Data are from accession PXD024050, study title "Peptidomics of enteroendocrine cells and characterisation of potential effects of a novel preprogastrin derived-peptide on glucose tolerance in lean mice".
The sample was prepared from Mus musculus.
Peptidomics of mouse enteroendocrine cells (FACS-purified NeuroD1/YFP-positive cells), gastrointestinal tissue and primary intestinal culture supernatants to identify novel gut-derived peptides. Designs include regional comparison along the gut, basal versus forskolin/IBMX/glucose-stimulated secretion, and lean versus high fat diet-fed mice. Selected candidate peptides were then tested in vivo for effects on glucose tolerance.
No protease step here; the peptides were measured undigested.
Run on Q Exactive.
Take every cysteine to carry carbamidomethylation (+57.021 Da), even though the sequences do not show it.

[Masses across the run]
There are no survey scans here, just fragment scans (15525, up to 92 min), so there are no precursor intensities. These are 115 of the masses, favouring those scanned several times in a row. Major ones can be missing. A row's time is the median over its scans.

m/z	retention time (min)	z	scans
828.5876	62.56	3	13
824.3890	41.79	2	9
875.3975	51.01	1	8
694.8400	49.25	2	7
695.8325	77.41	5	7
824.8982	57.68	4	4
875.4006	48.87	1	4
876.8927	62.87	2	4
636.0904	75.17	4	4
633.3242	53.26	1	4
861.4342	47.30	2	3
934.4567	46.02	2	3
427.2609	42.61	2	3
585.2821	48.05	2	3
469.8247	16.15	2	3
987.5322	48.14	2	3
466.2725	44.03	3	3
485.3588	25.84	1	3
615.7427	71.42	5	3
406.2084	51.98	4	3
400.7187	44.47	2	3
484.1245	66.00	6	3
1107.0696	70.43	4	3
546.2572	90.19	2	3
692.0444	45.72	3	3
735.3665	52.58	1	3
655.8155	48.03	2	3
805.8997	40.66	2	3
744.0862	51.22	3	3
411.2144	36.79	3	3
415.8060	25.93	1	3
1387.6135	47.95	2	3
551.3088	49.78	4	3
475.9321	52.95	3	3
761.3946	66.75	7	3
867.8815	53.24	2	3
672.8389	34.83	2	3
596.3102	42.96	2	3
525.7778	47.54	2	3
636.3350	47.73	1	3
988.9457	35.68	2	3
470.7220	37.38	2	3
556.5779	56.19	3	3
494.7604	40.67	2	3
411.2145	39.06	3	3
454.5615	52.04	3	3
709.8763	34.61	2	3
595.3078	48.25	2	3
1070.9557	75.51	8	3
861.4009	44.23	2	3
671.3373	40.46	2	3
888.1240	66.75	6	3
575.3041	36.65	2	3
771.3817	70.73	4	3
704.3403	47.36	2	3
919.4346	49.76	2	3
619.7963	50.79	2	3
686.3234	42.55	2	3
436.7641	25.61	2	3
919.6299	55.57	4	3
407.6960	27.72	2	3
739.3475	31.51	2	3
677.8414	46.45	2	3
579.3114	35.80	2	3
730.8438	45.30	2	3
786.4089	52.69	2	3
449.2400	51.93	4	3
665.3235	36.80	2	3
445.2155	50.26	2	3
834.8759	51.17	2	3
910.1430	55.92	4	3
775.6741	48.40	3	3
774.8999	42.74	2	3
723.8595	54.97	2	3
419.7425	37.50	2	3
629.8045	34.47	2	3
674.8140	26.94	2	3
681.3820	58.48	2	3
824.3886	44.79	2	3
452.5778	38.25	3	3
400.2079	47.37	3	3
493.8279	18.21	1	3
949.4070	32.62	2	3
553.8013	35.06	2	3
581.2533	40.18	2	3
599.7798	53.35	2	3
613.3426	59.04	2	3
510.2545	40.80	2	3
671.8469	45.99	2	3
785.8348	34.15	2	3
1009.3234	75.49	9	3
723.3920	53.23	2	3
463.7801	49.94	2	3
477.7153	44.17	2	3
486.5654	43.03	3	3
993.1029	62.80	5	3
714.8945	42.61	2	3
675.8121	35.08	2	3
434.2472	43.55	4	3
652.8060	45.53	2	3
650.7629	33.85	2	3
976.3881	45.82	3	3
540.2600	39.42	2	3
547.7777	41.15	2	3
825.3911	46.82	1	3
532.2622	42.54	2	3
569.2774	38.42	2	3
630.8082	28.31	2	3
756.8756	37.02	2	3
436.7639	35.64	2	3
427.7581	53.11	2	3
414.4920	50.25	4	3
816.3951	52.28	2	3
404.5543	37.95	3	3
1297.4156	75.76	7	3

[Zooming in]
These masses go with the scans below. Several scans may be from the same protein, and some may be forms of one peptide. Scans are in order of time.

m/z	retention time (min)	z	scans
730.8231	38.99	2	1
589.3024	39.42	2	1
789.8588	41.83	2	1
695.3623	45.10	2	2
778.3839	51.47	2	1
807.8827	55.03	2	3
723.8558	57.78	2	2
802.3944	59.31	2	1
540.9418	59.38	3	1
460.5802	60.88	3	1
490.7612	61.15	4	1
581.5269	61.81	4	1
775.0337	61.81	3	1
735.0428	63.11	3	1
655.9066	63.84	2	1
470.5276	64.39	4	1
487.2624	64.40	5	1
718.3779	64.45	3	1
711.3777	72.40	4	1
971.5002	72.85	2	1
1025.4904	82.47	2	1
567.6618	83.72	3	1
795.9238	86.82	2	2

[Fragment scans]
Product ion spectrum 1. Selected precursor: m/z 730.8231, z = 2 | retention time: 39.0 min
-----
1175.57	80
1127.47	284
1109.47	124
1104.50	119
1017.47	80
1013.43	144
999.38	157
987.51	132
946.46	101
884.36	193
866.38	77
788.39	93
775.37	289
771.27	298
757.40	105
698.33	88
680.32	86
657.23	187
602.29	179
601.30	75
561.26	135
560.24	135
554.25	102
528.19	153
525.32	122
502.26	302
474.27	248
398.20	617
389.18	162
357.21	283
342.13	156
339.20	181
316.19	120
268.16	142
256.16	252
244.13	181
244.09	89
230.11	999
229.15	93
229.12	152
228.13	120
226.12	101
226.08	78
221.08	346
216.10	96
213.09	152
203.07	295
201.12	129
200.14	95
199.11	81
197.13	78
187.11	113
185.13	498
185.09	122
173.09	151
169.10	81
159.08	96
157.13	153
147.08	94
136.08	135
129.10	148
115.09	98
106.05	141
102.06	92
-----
Putative peptide: IAATPDEGEENLDS
Confidence: 99%
Interpreted peaks: 102.06 Imm-E | 106.05 y1 | 157.13 a2 | 185.13 b2 | 203.07 y2-H2O | 221.08 y2 | 226.12 AAT-H2O internal | 244.13 AAT internal | 256.16 b3 | 339.20 b4-H2O | 342.13 PDE internal | 357.21 b4 | 528.19 PDEGE internal | 657.23 PDEGEE internal | 680.32 b7-H2O | 698.33 b7 | 866.38 b9-H2O | 1013.43 b10 | 1109.47 b11-H2O | 1127.47 b11

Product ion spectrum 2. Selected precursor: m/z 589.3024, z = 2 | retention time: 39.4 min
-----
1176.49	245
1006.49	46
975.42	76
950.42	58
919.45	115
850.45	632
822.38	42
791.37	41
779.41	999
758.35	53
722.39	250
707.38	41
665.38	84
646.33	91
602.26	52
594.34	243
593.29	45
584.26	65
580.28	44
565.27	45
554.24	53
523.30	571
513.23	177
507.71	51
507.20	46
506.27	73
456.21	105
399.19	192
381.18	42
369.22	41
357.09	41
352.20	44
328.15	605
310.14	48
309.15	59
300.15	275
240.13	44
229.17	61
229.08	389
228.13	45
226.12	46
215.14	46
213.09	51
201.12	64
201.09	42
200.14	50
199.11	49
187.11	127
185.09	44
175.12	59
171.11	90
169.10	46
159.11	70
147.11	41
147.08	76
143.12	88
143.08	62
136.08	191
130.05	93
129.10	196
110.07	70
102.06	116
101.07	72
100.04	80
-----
Putative peptide: (ac)-GEVAGGAAPGPPR
Confidence: 99%
Interpreted peaks: 102.06 Imm-E | 143.08 AA internal | 143.12 VA-CO internal | 169.10 AP internal | 171.11 VA internal | 175.12 y1 | 201.09 a2 | 226.12 APG internal | 228.13 VAG internal | 229.08 b2 | 240.13 AAP internal | 300.15 a3 | 310.14 b3-H2O | 328.15 b3 | 352.20 y3-NH3 | 369.22 y3 | 381.18 b4-H2O | 399.19 b4 | 456.21 b5 | 506.27 y5-NH3 | 513.23 b6 | 523.30 y5 | 584.26 b7 | 594.34 y6 | 722.39 y8 | 779.41 y9 | 791.37 b10-H2O | 850.45 y10

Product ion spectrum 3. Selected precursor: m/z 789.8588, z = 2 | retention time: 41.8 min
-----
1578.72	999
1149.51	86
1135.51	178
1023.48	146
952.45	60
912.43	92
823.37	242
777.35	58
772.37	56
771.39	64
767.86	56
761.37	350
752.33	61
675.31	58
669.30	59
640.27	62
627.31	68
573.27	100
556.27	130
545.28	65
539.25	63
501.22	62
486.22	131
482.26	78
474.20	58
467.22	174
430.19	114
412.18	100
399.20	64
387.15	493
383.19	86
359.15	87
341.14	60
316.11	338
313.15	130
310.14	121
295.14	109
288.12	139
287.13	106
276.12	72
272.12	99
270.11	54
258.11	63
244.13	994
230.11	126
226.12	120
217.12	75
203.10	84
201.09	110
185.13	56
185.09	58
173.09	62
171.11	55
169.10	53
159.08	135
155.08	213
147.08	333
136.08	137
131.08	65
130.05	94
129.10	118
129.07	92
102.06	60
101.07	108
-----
Putative peptide: SAEAAAEATKNMEAGAG
Confidence: 99%
Interpreted peaks: 102.06 Imm-E | 129.07 y2-H2O | 131.08 a2 | 147.08 y2 | 159.08 b2 | 270.11 b3-H2O | 288.12 b3 | 341.14 b4-H2O | 359.15 b4 | 412.18 b5-H2O | 430.19 b5 | 501.22 b6 | 752.33 b16^2 | 777.35 y8 | 912.43 b10-H2O | 1149.51 y12

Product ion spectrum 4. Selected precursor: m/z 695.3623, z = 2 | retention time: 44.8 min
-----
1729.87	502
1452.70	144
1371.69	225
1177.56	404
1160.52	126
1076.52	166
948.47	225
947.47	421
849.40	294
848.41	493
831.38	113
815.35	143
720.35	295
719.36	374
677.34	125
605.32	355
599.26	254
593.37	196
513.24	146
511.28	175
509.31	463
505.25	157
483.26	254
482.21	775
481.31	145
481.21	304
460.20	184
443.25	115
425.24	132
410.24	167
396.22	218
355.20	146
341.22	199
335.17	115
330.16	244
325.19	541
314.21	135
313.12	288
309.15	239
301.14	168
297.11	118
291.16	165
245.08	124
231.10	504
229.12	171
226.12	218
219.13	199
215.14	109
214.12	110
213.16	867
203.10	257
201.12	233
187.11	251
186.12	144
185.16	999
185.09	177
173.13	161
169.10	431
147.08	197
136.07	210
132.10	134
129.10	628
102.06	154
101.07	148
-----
Putative peptide: LVTEVENGGSLGSK
Confidence: 99%
Interpreted peaks: 102.06 Imm-E | 129.10 y1-H2O | 185.16 a2 | 213.16 b2 | 291.16 y3 | 314.21 b3 | 330.16 VTE internal | 425.24 b4-H2O | 443.25 b4 | 605.32 y7 | 719.36 y8 | 831.38 y9-NH3 | 848.41 y9 | 947.47 y10 | 1076.52 y11 | 1177.56 y12

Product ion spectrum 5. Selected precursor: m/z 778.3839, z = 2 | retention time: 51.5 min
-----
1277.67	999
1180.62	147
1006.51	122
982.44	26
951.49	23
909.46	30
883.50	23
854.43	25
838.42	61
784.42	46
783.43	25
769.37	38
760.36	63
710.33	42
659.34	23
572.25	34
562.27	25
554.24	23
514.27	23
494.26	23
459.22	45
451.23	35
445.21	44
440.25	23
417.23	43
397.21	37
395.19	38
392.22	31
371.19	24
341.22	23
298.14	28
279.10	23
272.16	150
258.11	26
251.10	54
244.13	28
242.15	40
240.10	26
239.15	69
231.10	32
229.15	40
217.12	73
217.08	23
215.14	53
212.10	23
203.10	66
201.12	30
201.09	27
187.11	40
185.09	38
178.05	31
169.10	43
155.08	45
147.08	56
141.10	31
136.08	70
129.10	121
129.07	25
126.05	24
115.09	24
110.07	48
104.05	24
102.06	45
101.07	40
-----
Putative peptide: DYPPAEVTDKPAPGV
Confidence: 90%
Interpreted peaks: 102.06 Imm-E | 136.08 Imm-Y | 141.10 PA-CO internal | 155.08 PG internal | 169.10 PA internal | 201.09 AE internal | 201.12 VT internal | 217.08 TD internal | 244.13 DK internal | 251.10 a2 | 272.16 y3 | 279.10 b2 | 298.14 PAE internal | 395.19 PPAE internal | 397.21 PAEV internal | 440.25 y5 | 494.26 PPAEV internal | 784.42 y8 | 1180.62 y12 | 1277.67 y13

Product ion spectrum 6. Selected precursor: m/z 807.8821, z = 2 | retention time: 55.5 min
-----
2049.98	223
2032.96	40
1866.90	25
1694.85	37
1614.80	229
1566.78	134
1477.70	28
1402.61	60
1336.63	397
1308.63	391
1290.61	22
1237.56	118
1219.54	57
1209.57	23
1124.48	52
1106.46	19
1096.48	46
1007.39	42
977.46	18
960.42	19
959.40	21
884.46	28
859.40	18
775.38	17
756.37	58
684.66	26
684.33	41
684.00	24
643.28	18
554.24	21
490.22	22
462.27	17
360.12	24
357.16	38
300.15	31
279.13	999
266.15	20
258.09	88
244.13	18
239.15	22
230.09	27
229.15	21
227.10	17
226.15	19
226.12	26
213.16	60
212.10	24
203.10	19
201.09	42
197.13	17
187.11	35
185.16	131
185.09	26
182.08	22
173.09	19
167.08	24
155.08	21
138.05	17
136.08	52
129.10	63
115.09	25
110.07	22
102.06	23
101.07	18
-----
Putative peptide: IVGGYTCRENSVPY
Confidence: 90%
Interpreted peaks: 102.06 Imm-E | 136.08 Imm-Y | 182.08 y1 | 185.16 a2 | 187.11 SV internal | 197.13 VP internal | 213.16 b2 | 279.13 y2 | 1209.57 a11 | 1219.54 b11-H2O | 1237.56 b11 | 1308.63 a12 | 1336.63 b12 | 1402.61 y12

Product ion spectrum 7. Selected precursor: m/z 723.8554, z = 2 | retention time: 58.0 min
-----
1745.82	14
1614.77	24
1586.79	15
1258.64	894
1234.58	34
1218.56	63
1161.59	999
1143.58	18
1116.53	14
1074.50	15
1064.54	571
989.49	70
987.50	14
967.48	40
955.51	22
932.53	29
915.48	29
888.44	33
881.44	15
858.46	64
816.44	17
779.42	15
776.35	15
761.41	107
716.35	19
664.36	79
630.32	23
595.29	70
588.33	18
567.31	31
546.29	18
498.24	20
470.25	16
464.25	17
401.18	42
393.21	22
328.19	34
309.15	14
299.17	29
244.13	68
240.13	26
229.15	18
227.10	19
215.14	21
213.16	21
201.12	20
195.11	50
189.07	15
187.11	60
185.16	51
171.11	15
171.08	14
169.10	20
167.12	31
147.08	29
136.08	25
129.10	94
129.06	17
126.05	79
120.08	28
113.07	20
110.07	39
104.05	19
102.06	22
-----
Putative peptide: unknown

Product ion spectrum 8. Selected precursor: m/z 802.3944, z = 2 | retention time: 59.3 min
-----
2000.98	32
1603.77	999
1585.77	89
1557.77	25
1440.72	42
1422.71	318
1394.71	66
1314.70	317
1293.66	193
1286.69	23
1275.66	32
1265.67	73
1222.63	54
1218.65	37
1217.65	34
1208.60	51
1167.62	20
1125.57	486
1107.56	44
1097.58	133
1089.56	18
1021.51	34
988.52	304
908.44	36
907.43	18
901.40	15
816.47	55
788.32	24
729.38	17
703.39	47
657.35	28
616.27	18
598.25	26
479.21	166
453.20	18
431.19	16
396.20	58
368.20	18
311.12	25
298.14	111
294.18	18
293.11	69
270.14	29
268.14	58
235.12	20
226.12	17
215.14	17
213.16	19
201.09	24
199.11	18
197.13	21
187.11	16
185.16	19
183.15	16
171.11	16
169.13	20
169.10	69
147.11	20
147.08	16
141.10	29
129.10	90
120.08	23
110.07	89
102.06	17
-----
Putative peptide: (pyro)-QRQPPLLGDHPAEY
Confidence: 99%
Interpreted peaks: 102.06 Imm-E | 110.07 Imm-H | 141.10 PA-CO internal | 169.10 PA internal | 171.11 LG internal | 201.09 AE internal | 226.12 QP internal | 235.12 HP internal | 268.14 b2 | 293.11 y2-H2O | 298.14 PAE internal | 311.12 y2 | 368.20 a3 | 396.20 b3 | 479.21 y4 | 616.27 y5 | 703.39 b6 | 788.32 y7 | 816.47 b7 | 901.40 y8 | 988.52 b9 | 1097.58 a10 | 1107.56 b10-H2O | 1125.57 b10 | 1208.60 y11 | 1222.63 b11 | 1265.67 a12 | 1275.66 b12-H2O | 1293.66 b12 | 1394.71 a13 | 1422.71 b13 | 1603.77 parent

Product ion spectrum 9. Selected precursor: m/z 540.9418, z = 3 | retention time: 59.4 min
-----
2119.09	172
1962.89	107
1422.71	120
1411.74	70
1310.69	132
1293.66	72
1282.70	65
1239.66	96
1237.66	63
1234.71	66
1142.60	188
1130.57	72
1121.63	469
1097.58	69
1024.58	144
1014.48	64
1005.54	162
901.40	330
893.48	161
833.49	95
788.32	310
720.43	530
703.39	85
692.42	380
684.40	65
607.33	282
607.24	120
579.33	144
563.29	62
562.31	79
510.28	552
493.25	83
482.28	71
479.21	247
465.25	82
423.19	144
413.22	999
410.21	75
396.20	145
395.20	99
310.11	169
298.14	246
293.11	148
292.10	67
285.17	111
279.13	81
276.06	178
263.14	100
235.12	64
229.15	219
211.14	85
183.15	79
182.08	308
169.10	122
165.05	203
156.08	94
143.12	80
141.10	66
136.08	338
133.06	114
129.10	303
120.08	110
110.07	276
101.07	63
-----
Against scan 8, this peptide measures about 17.03 Da heavier. Recurring here: that scan's y4, y7 and y8. Moved by the same mass: scan 8's b2 to 285.17, b3 to 413.22, b7 to 833.49, b9 to 1005.54, b10 to 1142.60.
Putative peptide: QRQPPLLGDHPAEY
Confidence: 99%
Interpreted peaks: 110.07 Imm-H | 136.08 Imm-Y | 141.10 PA-CO internal | 169.10 PA internal | 182.08 y1 | 183.15 PL-CO internal | 211.14 PL internal | 235.12 HP internal | 285.17 b2 | 293.11 y2-H2O | 298.14 PAE internal | 310.11 GDH internal | 396.20 b3-NH3 | 413.22 b3 | 423.19 LGDH internal | 479.21 y4 | 482.28 a4 | 493.25 b4-NH3 | 510.28 b4 | 563.29 b10-NH3^2 | 579.33 a5 | 607.33 b5 | 703.39 b6-NH3 | 788.32 y7 | 833.49 b7 | 901.40 y8 | 1005.54 b9 | 1014.48 y9 | 1142.60 b10 | 1239.66 b11 | 1282.70 a12 | 1293.66 b12-NH3 | 1310.69 b12 | 1422.71 b13-NH3

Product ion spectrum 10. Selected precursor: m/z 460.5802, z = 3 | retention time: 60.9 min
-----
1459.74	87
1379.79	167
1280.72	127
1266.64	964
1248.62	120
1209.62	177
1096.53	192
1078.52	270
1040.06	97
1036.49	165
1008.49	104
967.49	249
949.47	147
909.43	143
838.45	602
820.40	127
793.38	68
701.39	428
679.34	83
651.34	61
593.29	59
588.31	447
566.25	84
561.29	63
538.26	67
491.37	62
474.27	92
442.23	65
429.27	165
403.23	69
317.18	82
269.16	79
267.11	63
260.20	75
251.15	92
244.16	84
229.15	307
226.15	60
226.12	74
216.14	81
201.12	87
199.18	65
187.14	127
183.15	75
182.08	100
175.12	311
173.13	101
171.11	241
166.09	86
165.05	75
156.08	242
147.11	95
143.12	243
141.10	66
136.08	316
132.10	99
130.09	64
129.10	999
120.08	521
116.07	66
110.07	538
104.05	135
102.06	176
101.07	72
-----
Putative peptide: IGLEEHLNALDR
Confidence: 99%
Interpreted peaks: 102.06 Imm-E | 110.07 Imm-H | 143.12 a2 | 171.11 b2 | 175.12 y1 | 251.15 HL internal | 267.11 EH internal | 403.23 y3 | 474.27 y4 | 588.31 y5 | 651.34 a6 | 679.34 b6 | 701.39 y6 | 838.45 y7 | 949.47 y8-H2O | 967.49 y8 | 1078.52 y9-H2O | 1096.53 y9 | 1209.62 y10 | 1266.64 y11

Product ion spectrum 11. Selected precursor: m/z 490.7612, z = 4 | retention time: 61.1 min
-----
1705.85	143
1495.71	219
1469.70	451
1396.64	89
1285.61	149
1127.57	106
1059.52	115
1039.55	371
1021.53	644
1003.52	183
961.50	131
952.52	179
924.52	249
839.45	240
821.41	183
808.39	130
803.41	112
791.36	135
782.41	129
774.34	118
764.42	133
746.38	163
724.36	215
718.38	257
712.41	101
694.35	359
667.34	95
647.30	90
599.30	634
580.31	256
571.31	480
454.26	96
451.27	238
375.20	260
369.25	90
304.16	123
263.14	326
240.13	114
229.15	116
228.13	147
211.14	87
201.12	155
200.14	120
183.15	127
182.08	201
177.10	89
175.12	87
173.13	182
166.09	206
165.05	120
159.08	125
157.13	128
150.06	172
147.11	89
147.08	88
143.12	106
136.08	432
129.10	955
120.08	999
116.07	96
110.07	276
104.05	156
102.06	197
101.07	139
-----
Putative peptide: ASVKGHTTGLSLNNERLY
Confidence: 99%
Interpreted peaks: 102.06 Imm-E | 110.07 Imm-H | 136.08 Imm-Y | 159.08 b2 | 182.08 y1 | 240.13 b3-H2O | 451.27 y3 | 580.31 y4 | 694.35 y5 | 746.38 b15-H2O^2 | 782.41 b8 | 791.36 y6-NH3 | 808.39 y6 | 924.52 a10 | 952.52 b10 | 1039.55 b11

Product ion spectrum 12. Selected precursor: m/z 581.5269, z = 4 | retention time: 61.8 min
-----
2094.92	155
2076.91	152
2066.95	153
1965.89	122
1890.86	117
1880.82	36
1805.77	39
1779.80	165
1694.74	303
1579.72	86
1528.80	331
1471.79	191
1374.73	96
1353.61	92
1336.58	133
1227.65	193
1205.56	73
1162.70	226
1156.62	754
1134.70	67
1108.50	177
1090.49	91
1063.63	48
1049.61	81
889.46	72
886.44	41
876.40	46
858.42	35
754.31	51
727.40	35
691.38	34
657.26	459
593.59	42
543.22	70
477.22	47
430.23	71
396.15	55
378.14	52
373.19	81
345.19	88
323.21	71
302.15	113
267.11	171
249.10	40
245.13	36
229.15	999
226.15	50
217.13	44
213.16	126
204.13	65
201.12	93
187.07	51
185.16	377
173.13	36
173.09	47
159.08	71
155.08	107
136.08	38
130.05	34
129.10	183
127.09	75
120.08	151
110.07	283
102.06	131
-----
Putative peptide: HEEFNPPKEPMKDDITGEPL
Confidence: 99%
Interpreted peaks: 102.06 Imm-E | 110.07 Imm-H | 120.08 Imm-F | 159.08 TG internal | 187.07 GE internal | 226.15 PK internal | 229.15 y2 | 249.10 b2-H2O | 267.11 b2 | 323.21 PPK internal | 378.14 b3-H2O | 396.15 b3 | 543.22 b4 | 657.26 b5 | 754.31 b6 | 1090.49 b9-H2O | 1108.50 b9 | 1205.56 b10 | 1336.58 b11 | 1579.72 b13 | 1694.74 b14 | 1890.86 b16-H2O | 1965.89 b17 | 2066.95 a18 | 2076.91 b18-H2O | 2094.92 b18
Looks chimeric with: LVGPFAPGITEKTPEGK (3+), giving 204.13 y2 | 213.16 b2 | 430.23 y4 | 889.46 y8 | 1156.62 y11 | 1227.65 y12 | 1374.73 y13 | 1528.80 y15

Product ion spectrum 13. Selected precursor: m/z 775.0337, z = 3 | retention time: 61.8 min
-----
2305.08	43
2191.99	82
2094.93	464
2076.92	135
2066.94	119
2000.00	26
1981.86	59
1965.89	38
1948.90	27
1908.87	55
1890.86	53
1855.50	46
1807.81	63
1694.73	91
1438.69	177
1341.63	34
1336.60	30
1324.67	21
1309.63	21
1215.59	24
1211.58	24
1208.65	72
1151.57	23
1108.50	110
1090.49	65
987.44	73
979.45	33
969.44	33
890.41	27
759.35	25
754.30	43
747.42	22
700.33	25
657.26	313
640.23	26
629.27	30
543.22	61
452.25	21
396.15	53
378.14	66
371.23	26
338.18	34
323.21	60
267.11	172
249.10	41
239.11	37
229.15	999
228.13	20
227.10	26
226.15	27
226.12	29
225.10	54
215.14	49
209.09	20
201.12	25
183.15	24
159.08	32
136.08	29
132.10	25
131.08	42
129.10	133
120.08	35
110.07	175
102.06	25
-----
The same neutral mass as scan 12, at another charge and at about the same time. Recurring here: scan 12's b5, b6, b9, b11, b14, b17, b18 and y2.
Putative peptide: HEEFNPPKEPMKDDITGEPL
Confidence: 99%
Interpreted peaks: 102.06 Imm-E | 110.07 Imm-H | 120.08 Imm-F | 131.08 TG-CO internal | 132.10 y1 | 159.08 TG internal | 209.09 EP-H2O internal | 215.14 IT internal | 226.15 PK internal | 227.10 EP internal | 229.15 y2 | 239.11 a2 | 249.10 b2-H2O | 267.11 b2 | 323.21 PPK internal | 378.14 b3-H2O | 396.15 b3 | 452.25 PPKE internal | 543.22 b4 | 629.27 a5 | 640.23 b5-NH3 | 657.26 b5 | 700.33 PMKDDI internal | 754.30 b6 | 979.45 b8 | 1090.49 b9-H2O | 1108.50 b9 | 1215.59 y11 | 1336.60 b11 | 1694.73 b14 | 1807.81 b15 | 1890.86 b16-H2O | 1908.87 b16 | 1965.89 b17 | 2066.94 a18 | 2076.92 b18-H2O | 2094.93 b18 | 2191.99 b19

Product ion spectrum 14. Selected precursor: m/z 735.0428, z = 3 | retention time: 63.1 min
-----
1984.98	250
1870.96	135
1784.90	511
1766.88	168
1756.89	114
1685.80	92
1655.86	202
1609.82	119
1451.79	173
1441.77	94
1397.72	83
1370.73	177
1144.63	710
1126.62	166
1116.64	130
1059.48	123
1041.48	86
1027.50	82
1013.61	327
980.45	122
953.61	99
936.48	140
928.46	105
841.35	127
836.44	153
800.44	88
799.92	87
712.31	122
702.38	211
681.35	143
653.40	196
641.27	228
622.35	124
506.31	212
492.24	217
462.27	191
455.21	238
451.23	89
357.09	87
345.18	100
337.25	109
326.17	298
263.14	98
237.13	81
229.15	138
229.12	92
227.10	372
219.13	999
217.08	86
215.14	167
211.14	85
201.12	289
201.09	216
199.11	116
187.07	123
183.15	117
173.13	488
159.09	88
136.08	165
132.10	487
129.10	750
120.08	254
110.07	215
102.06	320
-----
Putative peptide: KTDFPIKNTVPEVEGEAESI
Confidence: 99%
Interpreted peaks: 102.06 Imm-E | 120.08 Imm-F | 132.10 y1 | 183.15 PI-CO internal | 187.07 EG internal | 199.11 PE-CO internal | 201.09 EA internal | 201.12 y2-H2O | 211.14 PI internal | 217.08 TD internal | 219.13 y2 | 227.10 PE internal | 229.12 EV internal | 326.17 VPE internal | 345.18 b3 | 455.21 PEVE internal | 492.24 b4 | 641.27 PEVEGE internal | 653.40 PIKNTV internal | 702.38 b6 | 799.92 b14^2 | 1027.50 b19-H2O^2 | 1041.48 y10-H2O | 1059.48 y10 | 1116.64 a10 | 1126.62 b10-H2O | 1144.63 b10 | 1370.73 b12 | 1451.79 b13-H2O | 1655.86 b15 | 1766.88 b16-H2O | 1784.90 b16 | 1984.98 b18

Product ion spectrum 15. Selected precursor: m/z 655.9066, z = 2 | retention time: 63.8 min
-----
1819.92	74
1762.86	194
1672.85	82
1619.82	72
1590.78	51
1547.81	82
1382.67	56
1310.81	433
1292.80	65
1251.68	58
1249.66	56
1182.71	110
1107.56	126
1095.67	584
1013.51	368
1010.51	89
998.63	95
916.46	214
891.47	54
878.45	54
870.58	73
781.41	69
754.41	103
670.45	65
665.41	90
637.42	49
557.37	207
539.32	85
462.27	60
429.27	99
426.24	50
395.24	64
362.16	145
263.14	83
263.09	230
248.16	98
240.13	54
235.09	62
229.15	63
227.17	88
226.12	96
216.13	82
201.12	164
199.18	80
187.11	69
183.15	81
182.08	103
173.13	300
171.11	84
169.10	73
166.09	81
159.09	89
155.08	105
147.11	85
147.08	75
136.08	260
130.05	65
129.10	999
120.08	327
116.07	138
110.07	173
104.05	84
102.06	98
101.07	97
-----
Putative peptide: KSPGASLLPVLTK
Confidence: 99%
Interpreted peaks: 129.10 y1-H2O | 147.11 y1 | 216.13 b2 | 248.16 y2 | 557.37 y5 | 670.45 y6 | 870.58 y8 | 998.63 y10 | 1095.67 y11 | 1182.71 y12 | 1310.81 parent

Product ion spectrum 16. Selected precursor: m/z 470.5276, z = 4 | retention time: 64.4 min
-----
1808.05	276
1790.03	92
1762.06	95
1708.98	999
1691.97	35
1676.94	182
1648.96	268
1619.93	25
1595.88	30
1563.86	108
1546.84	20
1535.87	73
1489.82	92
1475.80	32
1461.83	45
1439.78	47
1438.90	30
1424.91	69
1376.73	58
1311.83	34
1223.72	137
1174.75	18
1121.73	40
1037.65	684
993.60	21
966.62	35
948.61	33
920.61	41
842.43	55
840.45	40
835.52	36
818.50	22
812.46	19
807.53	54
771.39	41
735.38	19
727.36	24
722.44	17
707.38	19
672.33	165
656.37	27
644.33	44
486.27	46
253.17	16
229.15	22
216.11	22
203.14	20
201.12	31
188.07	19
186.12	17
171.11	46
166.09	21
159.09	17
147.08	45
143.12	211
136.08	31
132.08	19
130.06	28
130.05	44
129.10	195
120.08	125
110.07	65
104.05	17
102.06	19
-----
Putative peptide: AVLRTDGEPRARLGALLA
Confidence: 99%
Interpreted peaks: 102.06 Imm-E | 143.12 a2 | 171.11 b2 | 203.14 y2 | 486.27 LRTD internal | 656.37 b6 | 842.43 b8 | 1037.65 y10 | 1223.72 y12 | 1439.78 y14 | 1475.80 b14-NH3 | 1535.87 a15 | 1546.84 b15-NH3 | 1563.86 b15 | 1595.88 y15 | 1648.96 a16 | 1676.94 b16 | 1691.97 y16-NH3 | 1708.98 y16 | 1790.03 b17 | 1808.05 y17

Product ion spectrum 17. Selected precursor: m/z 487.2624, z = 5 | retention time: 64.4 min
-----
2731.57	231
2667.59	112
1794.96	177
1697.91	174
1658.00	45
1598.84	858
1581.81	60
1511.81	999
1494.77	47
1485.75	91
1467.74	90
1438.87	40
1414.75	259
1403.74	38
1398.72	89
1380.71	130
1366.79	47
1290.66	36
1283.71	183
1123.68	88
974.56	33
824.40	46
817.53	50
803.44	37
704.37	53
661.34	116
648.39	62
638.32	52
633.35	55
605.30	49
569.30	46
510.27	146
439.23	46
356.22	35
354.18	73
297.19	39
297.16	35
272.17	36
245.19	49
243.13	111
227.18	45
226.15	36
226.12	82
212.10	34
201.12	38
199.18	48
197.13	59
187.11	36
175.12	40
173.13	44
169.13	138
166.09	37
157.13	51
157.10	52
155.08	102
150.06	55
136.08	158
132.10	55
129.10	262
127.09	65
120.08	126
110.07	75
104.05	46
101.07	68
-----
Putative peptide: VGQPGAAGPVSPMCPGRIRHFKI
Confidence: 99%
Interpreted peaks: 101.07 Imm-Q | 104.05 Imm-M | 110.07 Imm-H | 120.08 Imm-F | 127.09 PG-CO internal | 129.10 a2 | 132.10 y1 | 155.08 PG internal | 157.10 b2 | 169.13 PV-CO internal | 187.11 VS internal | 197.13 PV internal | 226.12 QP internal | 297.16 PGAA internal | 354.18 QPGA internal | 439.23 b5 | 510.27 b6 | 638.32 b8 | 1123.68 y9 | 1283.71 y10 | 1414.75 y11 | 1494.77 y12-NH3 | 1511.81 y12 | 1581.81 y13-NH3 | 1598.84 y13 | 1697.91 y14 | 1794.96 y15

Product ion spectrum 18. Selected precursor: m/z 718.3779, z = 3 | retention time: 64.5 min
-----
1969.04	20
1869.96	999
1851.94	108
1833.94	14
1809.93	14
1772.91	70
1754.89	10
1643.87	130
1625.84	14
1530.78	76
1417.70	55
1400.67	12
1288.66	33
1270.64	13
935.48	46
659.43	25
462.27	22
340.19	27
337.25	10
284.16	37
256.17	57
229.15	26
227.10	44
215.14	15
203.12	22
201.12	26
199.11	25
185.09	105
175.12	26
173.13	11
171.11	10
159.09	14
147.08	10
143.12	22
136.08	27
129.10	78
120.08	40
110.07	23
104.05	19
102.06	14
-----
Putative peptide: (ac)-AAVPELLEQQEEDRSKLR
Confidence: 99%
Interpreted peaks: 102.06 Imm-E | 143.12 AV-CO internal | 171.11 AV internal | 175.12 y1 | 185.09 b2 | 199.11 PE-CO internal | 227.10 PE internal | 256.17 a3 | 284.16 b3 | 340.19 PEL internal | 659.43 y5 | 935.48 y15^2 | 1270.64 y10-H2O | 1288.66 y10 | 1400.67 y11-NH3 | 1417.70 y11 | 1530.78 y12 | 1643.87 y13 | 1754.89 y14-H2O | 1772.91 y14 | 1851.94 y15-H2O | 1869.96 y15 | 1969.04 y16

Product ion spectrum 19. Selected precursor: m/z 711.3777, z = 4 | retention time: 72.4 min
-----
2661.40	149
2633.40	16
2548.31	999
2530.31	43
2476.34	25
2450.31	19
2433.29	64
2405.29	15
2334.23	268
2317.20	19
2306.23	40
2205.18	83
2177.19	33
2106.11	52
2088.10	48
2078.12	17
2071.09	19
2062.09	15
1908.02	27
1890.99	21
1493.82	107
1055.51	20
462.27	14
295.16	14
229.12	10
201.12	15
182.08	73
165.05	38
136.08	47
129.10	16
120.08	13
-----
Putative peptide: (ac)-SILRIHAREIFDSRGNPTVEVDLY
Confidence: 90%
Interpreted peaks: 120.08 Imm-F | 136.08 Imm-Y | 182.08 y1 | 201.12 TV internal | 229.12 VE internal | 295.16 y2 | 1493.82 b12 | 1890.99 b16-NH3 | 1908.02 b16 | 2078.12 a18 | 2088.10 b18-H2O | 2106.11 b18 | 2177.19 a19 | 2205.18 b19 | 2306.23 a20 | 2317.20 b20-NH3 | 2334.23 b20 | 2405.29 a21 | 2433.29 b21 | 2530.31 b22-H2O | 2548.31 b22 | 2633.40 a23 | 2661.40 b23

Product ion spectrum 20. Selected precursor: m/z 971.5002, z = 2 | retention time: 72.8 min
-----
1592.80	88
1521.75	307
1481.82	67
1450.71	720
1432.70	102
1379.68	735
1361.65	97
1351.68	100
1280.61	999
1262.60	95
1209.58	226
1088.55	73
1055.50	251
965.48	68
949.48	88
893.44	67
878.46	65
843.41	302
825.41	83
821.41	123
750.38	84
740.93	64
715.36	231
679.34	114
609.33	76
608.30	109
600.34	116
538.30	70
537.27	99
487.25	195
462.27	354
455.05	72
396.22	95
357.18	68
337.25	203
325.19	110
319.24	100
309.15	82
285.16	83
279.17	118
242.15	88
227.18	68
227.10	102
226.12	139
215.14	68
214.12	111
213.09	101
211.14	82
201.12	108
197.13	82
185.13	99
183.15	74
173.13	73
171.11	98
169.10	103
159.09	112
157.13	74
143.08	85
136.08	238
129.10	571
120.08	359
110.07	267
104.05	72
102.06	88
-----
Putative peptide: ISSAQLDQPDPGAVAAAAIF
Confidence: 99%
Interpreted peaks: 120.08 Imm-F | 143.08 AA internal | 157.13 AI-CO internal | 171.11 AV internal | 173.13 a2 | 185.13 AI internal | 201.12 b2 | 213.09 PD internal | 214.12 AAA internal | 226.12 QP internal | 242.15 QL internal | 279.17 y2 | 285.16 AAAA internal | 325.19 PGAV internal | 357.18 QLD internal | 396.22 PGAVA internal | 487.25 b5 | 537.27 PDPGAV internal | 600.34 b6 | 715.36 b7 | 825.41 b8-H2O | 843.41 b8 | 1055.50 b10 | 1209.58 b12 | 1262.60 b13-H2O | 1280.61 b13 | 1351.68 a14 | 1379.68 b14 | 1432.70 b15-H2O | 1450.71 b15 | 1521.75 b16 | 1592.80 b17

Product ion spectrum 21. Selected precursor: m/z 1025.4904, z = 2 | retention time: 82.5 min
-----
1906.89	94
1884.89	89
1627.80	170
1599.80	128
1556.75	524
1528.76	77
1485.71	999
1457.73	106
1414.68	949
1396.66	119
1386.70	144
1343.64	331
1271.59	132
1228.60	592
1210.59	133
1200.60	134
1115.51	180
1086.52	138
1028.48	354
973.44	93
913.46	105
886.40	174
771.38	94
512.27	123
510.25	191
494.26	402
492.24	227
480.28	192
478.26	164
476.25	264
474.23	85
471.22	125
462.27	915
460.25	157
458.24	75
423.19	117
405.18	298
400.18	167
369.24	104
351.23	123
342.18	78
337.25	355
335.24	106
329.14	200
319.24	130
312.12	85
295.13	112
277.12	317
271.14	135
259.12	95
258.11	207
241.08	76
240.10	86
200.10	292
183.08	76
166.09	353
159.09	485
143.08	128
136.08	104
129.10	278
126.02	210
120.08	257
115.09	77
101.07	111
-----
Putative peptide: AAPGDRTMLDSLWAAAQEF
Confidence: 99%
Interpreted peaks: 115.09 a2 | 120.08 Imm-F | 143.08 b2 | 159.09 Imm-W | 166.09 y1 | 200.10 AQ internal | 271.14 AAQ internal | 277.12 y2-H2O | 295.13 y2 | 329.14 AQE internal | 342.18 AAAQ internal | 400.18 AAQE internal | 405.18 y3-H2O | 423.19 y3 | 458.24 SLWA internal | 913.46 b9 | 1028.48 b10 | 1115.51 b11 | 1200.60 a12 | 1210.59 b12-H2O | 1228.60 b12 | 1396.66 b13-H2O | 1414.68 b13 | 1485.71 b14 | 1528.76 a15 | 1556.75 b15 | 1599.80 a16 | 1627.80 b16 | 1884.89 b18

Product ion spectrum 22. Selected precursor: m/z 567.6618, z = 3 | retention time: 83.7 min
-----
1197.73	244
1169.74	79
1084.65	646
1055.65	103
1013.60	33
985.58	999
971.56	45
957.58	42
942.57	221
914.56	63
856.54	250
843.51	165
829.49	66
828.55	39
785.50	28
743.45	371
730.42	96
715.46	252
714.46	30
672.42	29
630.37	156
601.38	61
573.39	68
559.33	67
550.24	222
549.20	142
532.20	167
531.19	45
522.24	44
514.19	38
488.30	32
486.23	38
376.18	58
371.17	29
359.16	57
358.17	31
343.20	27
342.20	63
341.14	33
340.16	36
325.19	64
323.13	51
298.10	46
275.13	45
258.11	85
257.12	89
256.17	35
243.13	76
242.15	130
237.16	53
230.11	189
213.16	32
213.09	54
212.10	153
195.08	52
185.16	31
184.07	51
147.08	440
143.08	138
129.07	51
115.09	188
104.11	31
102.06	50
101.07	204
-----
Putative peptide: AAIFRAILEVLQTQGA
Confidence: 99%
Interpreted peaks: 101.07 Imm-Q | 102.06 Imm-E | 115.09 a2 | 129.07 y2-H2O | 143.08 b2 | 147.08 y2 | 185.16 VL-CO internal | 212.10 QT-H2O internal | 213.16 VL internal | 230.11 QT internal | 242.15 LQ internal | 243.13 LE internal | 256.17 b3 | 257.12 y3-H2O | 258.11 y3-NH3 | 275.13 y3 | 325.19 LQT-H2O internal | 342.20 LEV internal | 343.20 LQT internal | 358.17 y4-H2O | 359.16 y4-NH3 | 376.18 y4 | 486.23 y5-H2O | 488.30 AIFR internal | 559.33 b5 | 630.37 b6 | 715.46 a7 | 743.45 b7 | 828.55 a8 | 856.54 b8 | 957.58 a9 | 985.58 b9 | 1084.65 b10 | 1169.74 a11 | 1197.73 b11

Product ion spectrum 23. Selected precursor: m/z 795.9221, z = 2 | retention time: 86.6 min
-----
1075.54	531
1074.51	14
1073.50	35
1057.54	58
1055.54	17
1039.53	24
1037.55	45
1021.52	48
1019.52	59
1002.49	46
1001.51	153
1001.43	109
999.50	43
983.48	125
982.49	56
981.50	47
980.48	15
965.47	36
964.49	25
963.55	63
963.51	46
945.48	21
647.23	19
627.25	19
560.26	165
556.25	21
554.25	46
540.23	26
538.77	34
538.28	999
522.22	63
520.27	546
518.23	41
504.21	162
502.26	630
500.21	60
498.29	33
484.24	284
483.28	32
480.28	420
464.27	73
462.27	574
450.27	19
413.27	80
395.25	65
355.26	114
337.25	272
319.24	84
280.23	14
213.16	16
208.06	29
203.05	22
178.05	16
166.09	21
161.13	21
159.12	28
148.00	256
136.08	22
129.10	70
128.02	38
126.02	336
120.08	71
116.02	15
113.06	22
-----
Putative peptide: not identified

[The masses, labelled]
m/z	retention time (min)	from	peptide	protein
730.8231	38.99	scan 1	IAATPDEGEENLDS	Mttp
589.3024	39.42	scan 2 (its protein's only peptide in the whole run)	(ac)-GEVAGGAAPGPPR	Arhgef1 (rests on one peptide)
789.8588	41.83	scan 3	SAEAAAEATKNMEAGAG	Tkfc
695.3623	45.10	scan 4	LVTEVENGGSLGSK	Pkm
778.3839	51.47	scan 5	DYPPAEVTDKPAPGV	Lima1
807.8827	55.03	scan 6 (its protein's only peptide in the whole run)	IVGGYTCRENSVPY	Try4 (rests on one peptide)
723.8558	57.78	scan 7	unknown	-
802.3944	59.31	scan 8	(pyro)-QRQPPLLGDHPAEY	Hnrnpl
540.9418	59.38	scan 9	QRQPPLLGDHPAEY	Hnrnpl
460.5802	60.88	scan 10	IGLEEHLNALDR	Tkfc
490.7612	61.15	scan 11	ASVKGHTTGLSLNNERLY	Mttp
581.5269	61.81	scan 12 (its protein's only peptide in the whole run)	HEEFNPPKEPMKDDITGEPL	Ak2 (rests on one peptide)
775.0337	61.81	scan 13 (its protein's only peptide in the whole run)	HEEFNPPKEPMKDDITGEPL	Ak2 (rests on one peptide)
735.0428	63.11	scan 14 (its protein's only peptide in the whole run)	KTDFPIKNTVPEVEGEAESI	Numb (rests on one peptide)
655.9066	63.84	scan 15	KSPGASLLPVLTK	Tkfc
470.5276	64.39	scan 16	AVLRTDGEPRARLGALLA	Cck
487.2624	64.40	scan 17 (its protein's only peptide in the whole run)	VGQPGAAGPVSPMCPGRIRHFKI	Ahsg (rests on one peptide)
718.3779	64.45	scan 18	(ac)-AAVPELLEQQEEDRSKLR	Snx5
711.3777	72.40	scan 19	(ac)-SILRIHAREIFDSRGNPTVEVDLY	Eno1
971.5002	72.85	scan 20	ISSAQLDQPDPGAVAAAAIF	Tkfc
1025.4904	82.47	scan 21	AAPGDRTMLDSLWAAAQEF	Tkfc
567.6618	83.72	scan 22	AAIFRAILEVLQTQGA	Tkfc
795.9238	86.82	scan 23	unknown	-

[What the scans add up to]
- Scans 1 and 11: 2 peptides of Microsomal triglyceride transfer protein large subunit (Mttp, O08601). These scans cover residues 17-34 and 674-687 of its 894 residues.
- Scans 3, 10, 15, 20, 21 and 22: 6 peptides of Triokinase/FMN cyclase (Tkfc, Q8VC30). These scans cover residues 386-397, 488-506, 510-522, 526-542 and 547-578 of its 578 residues.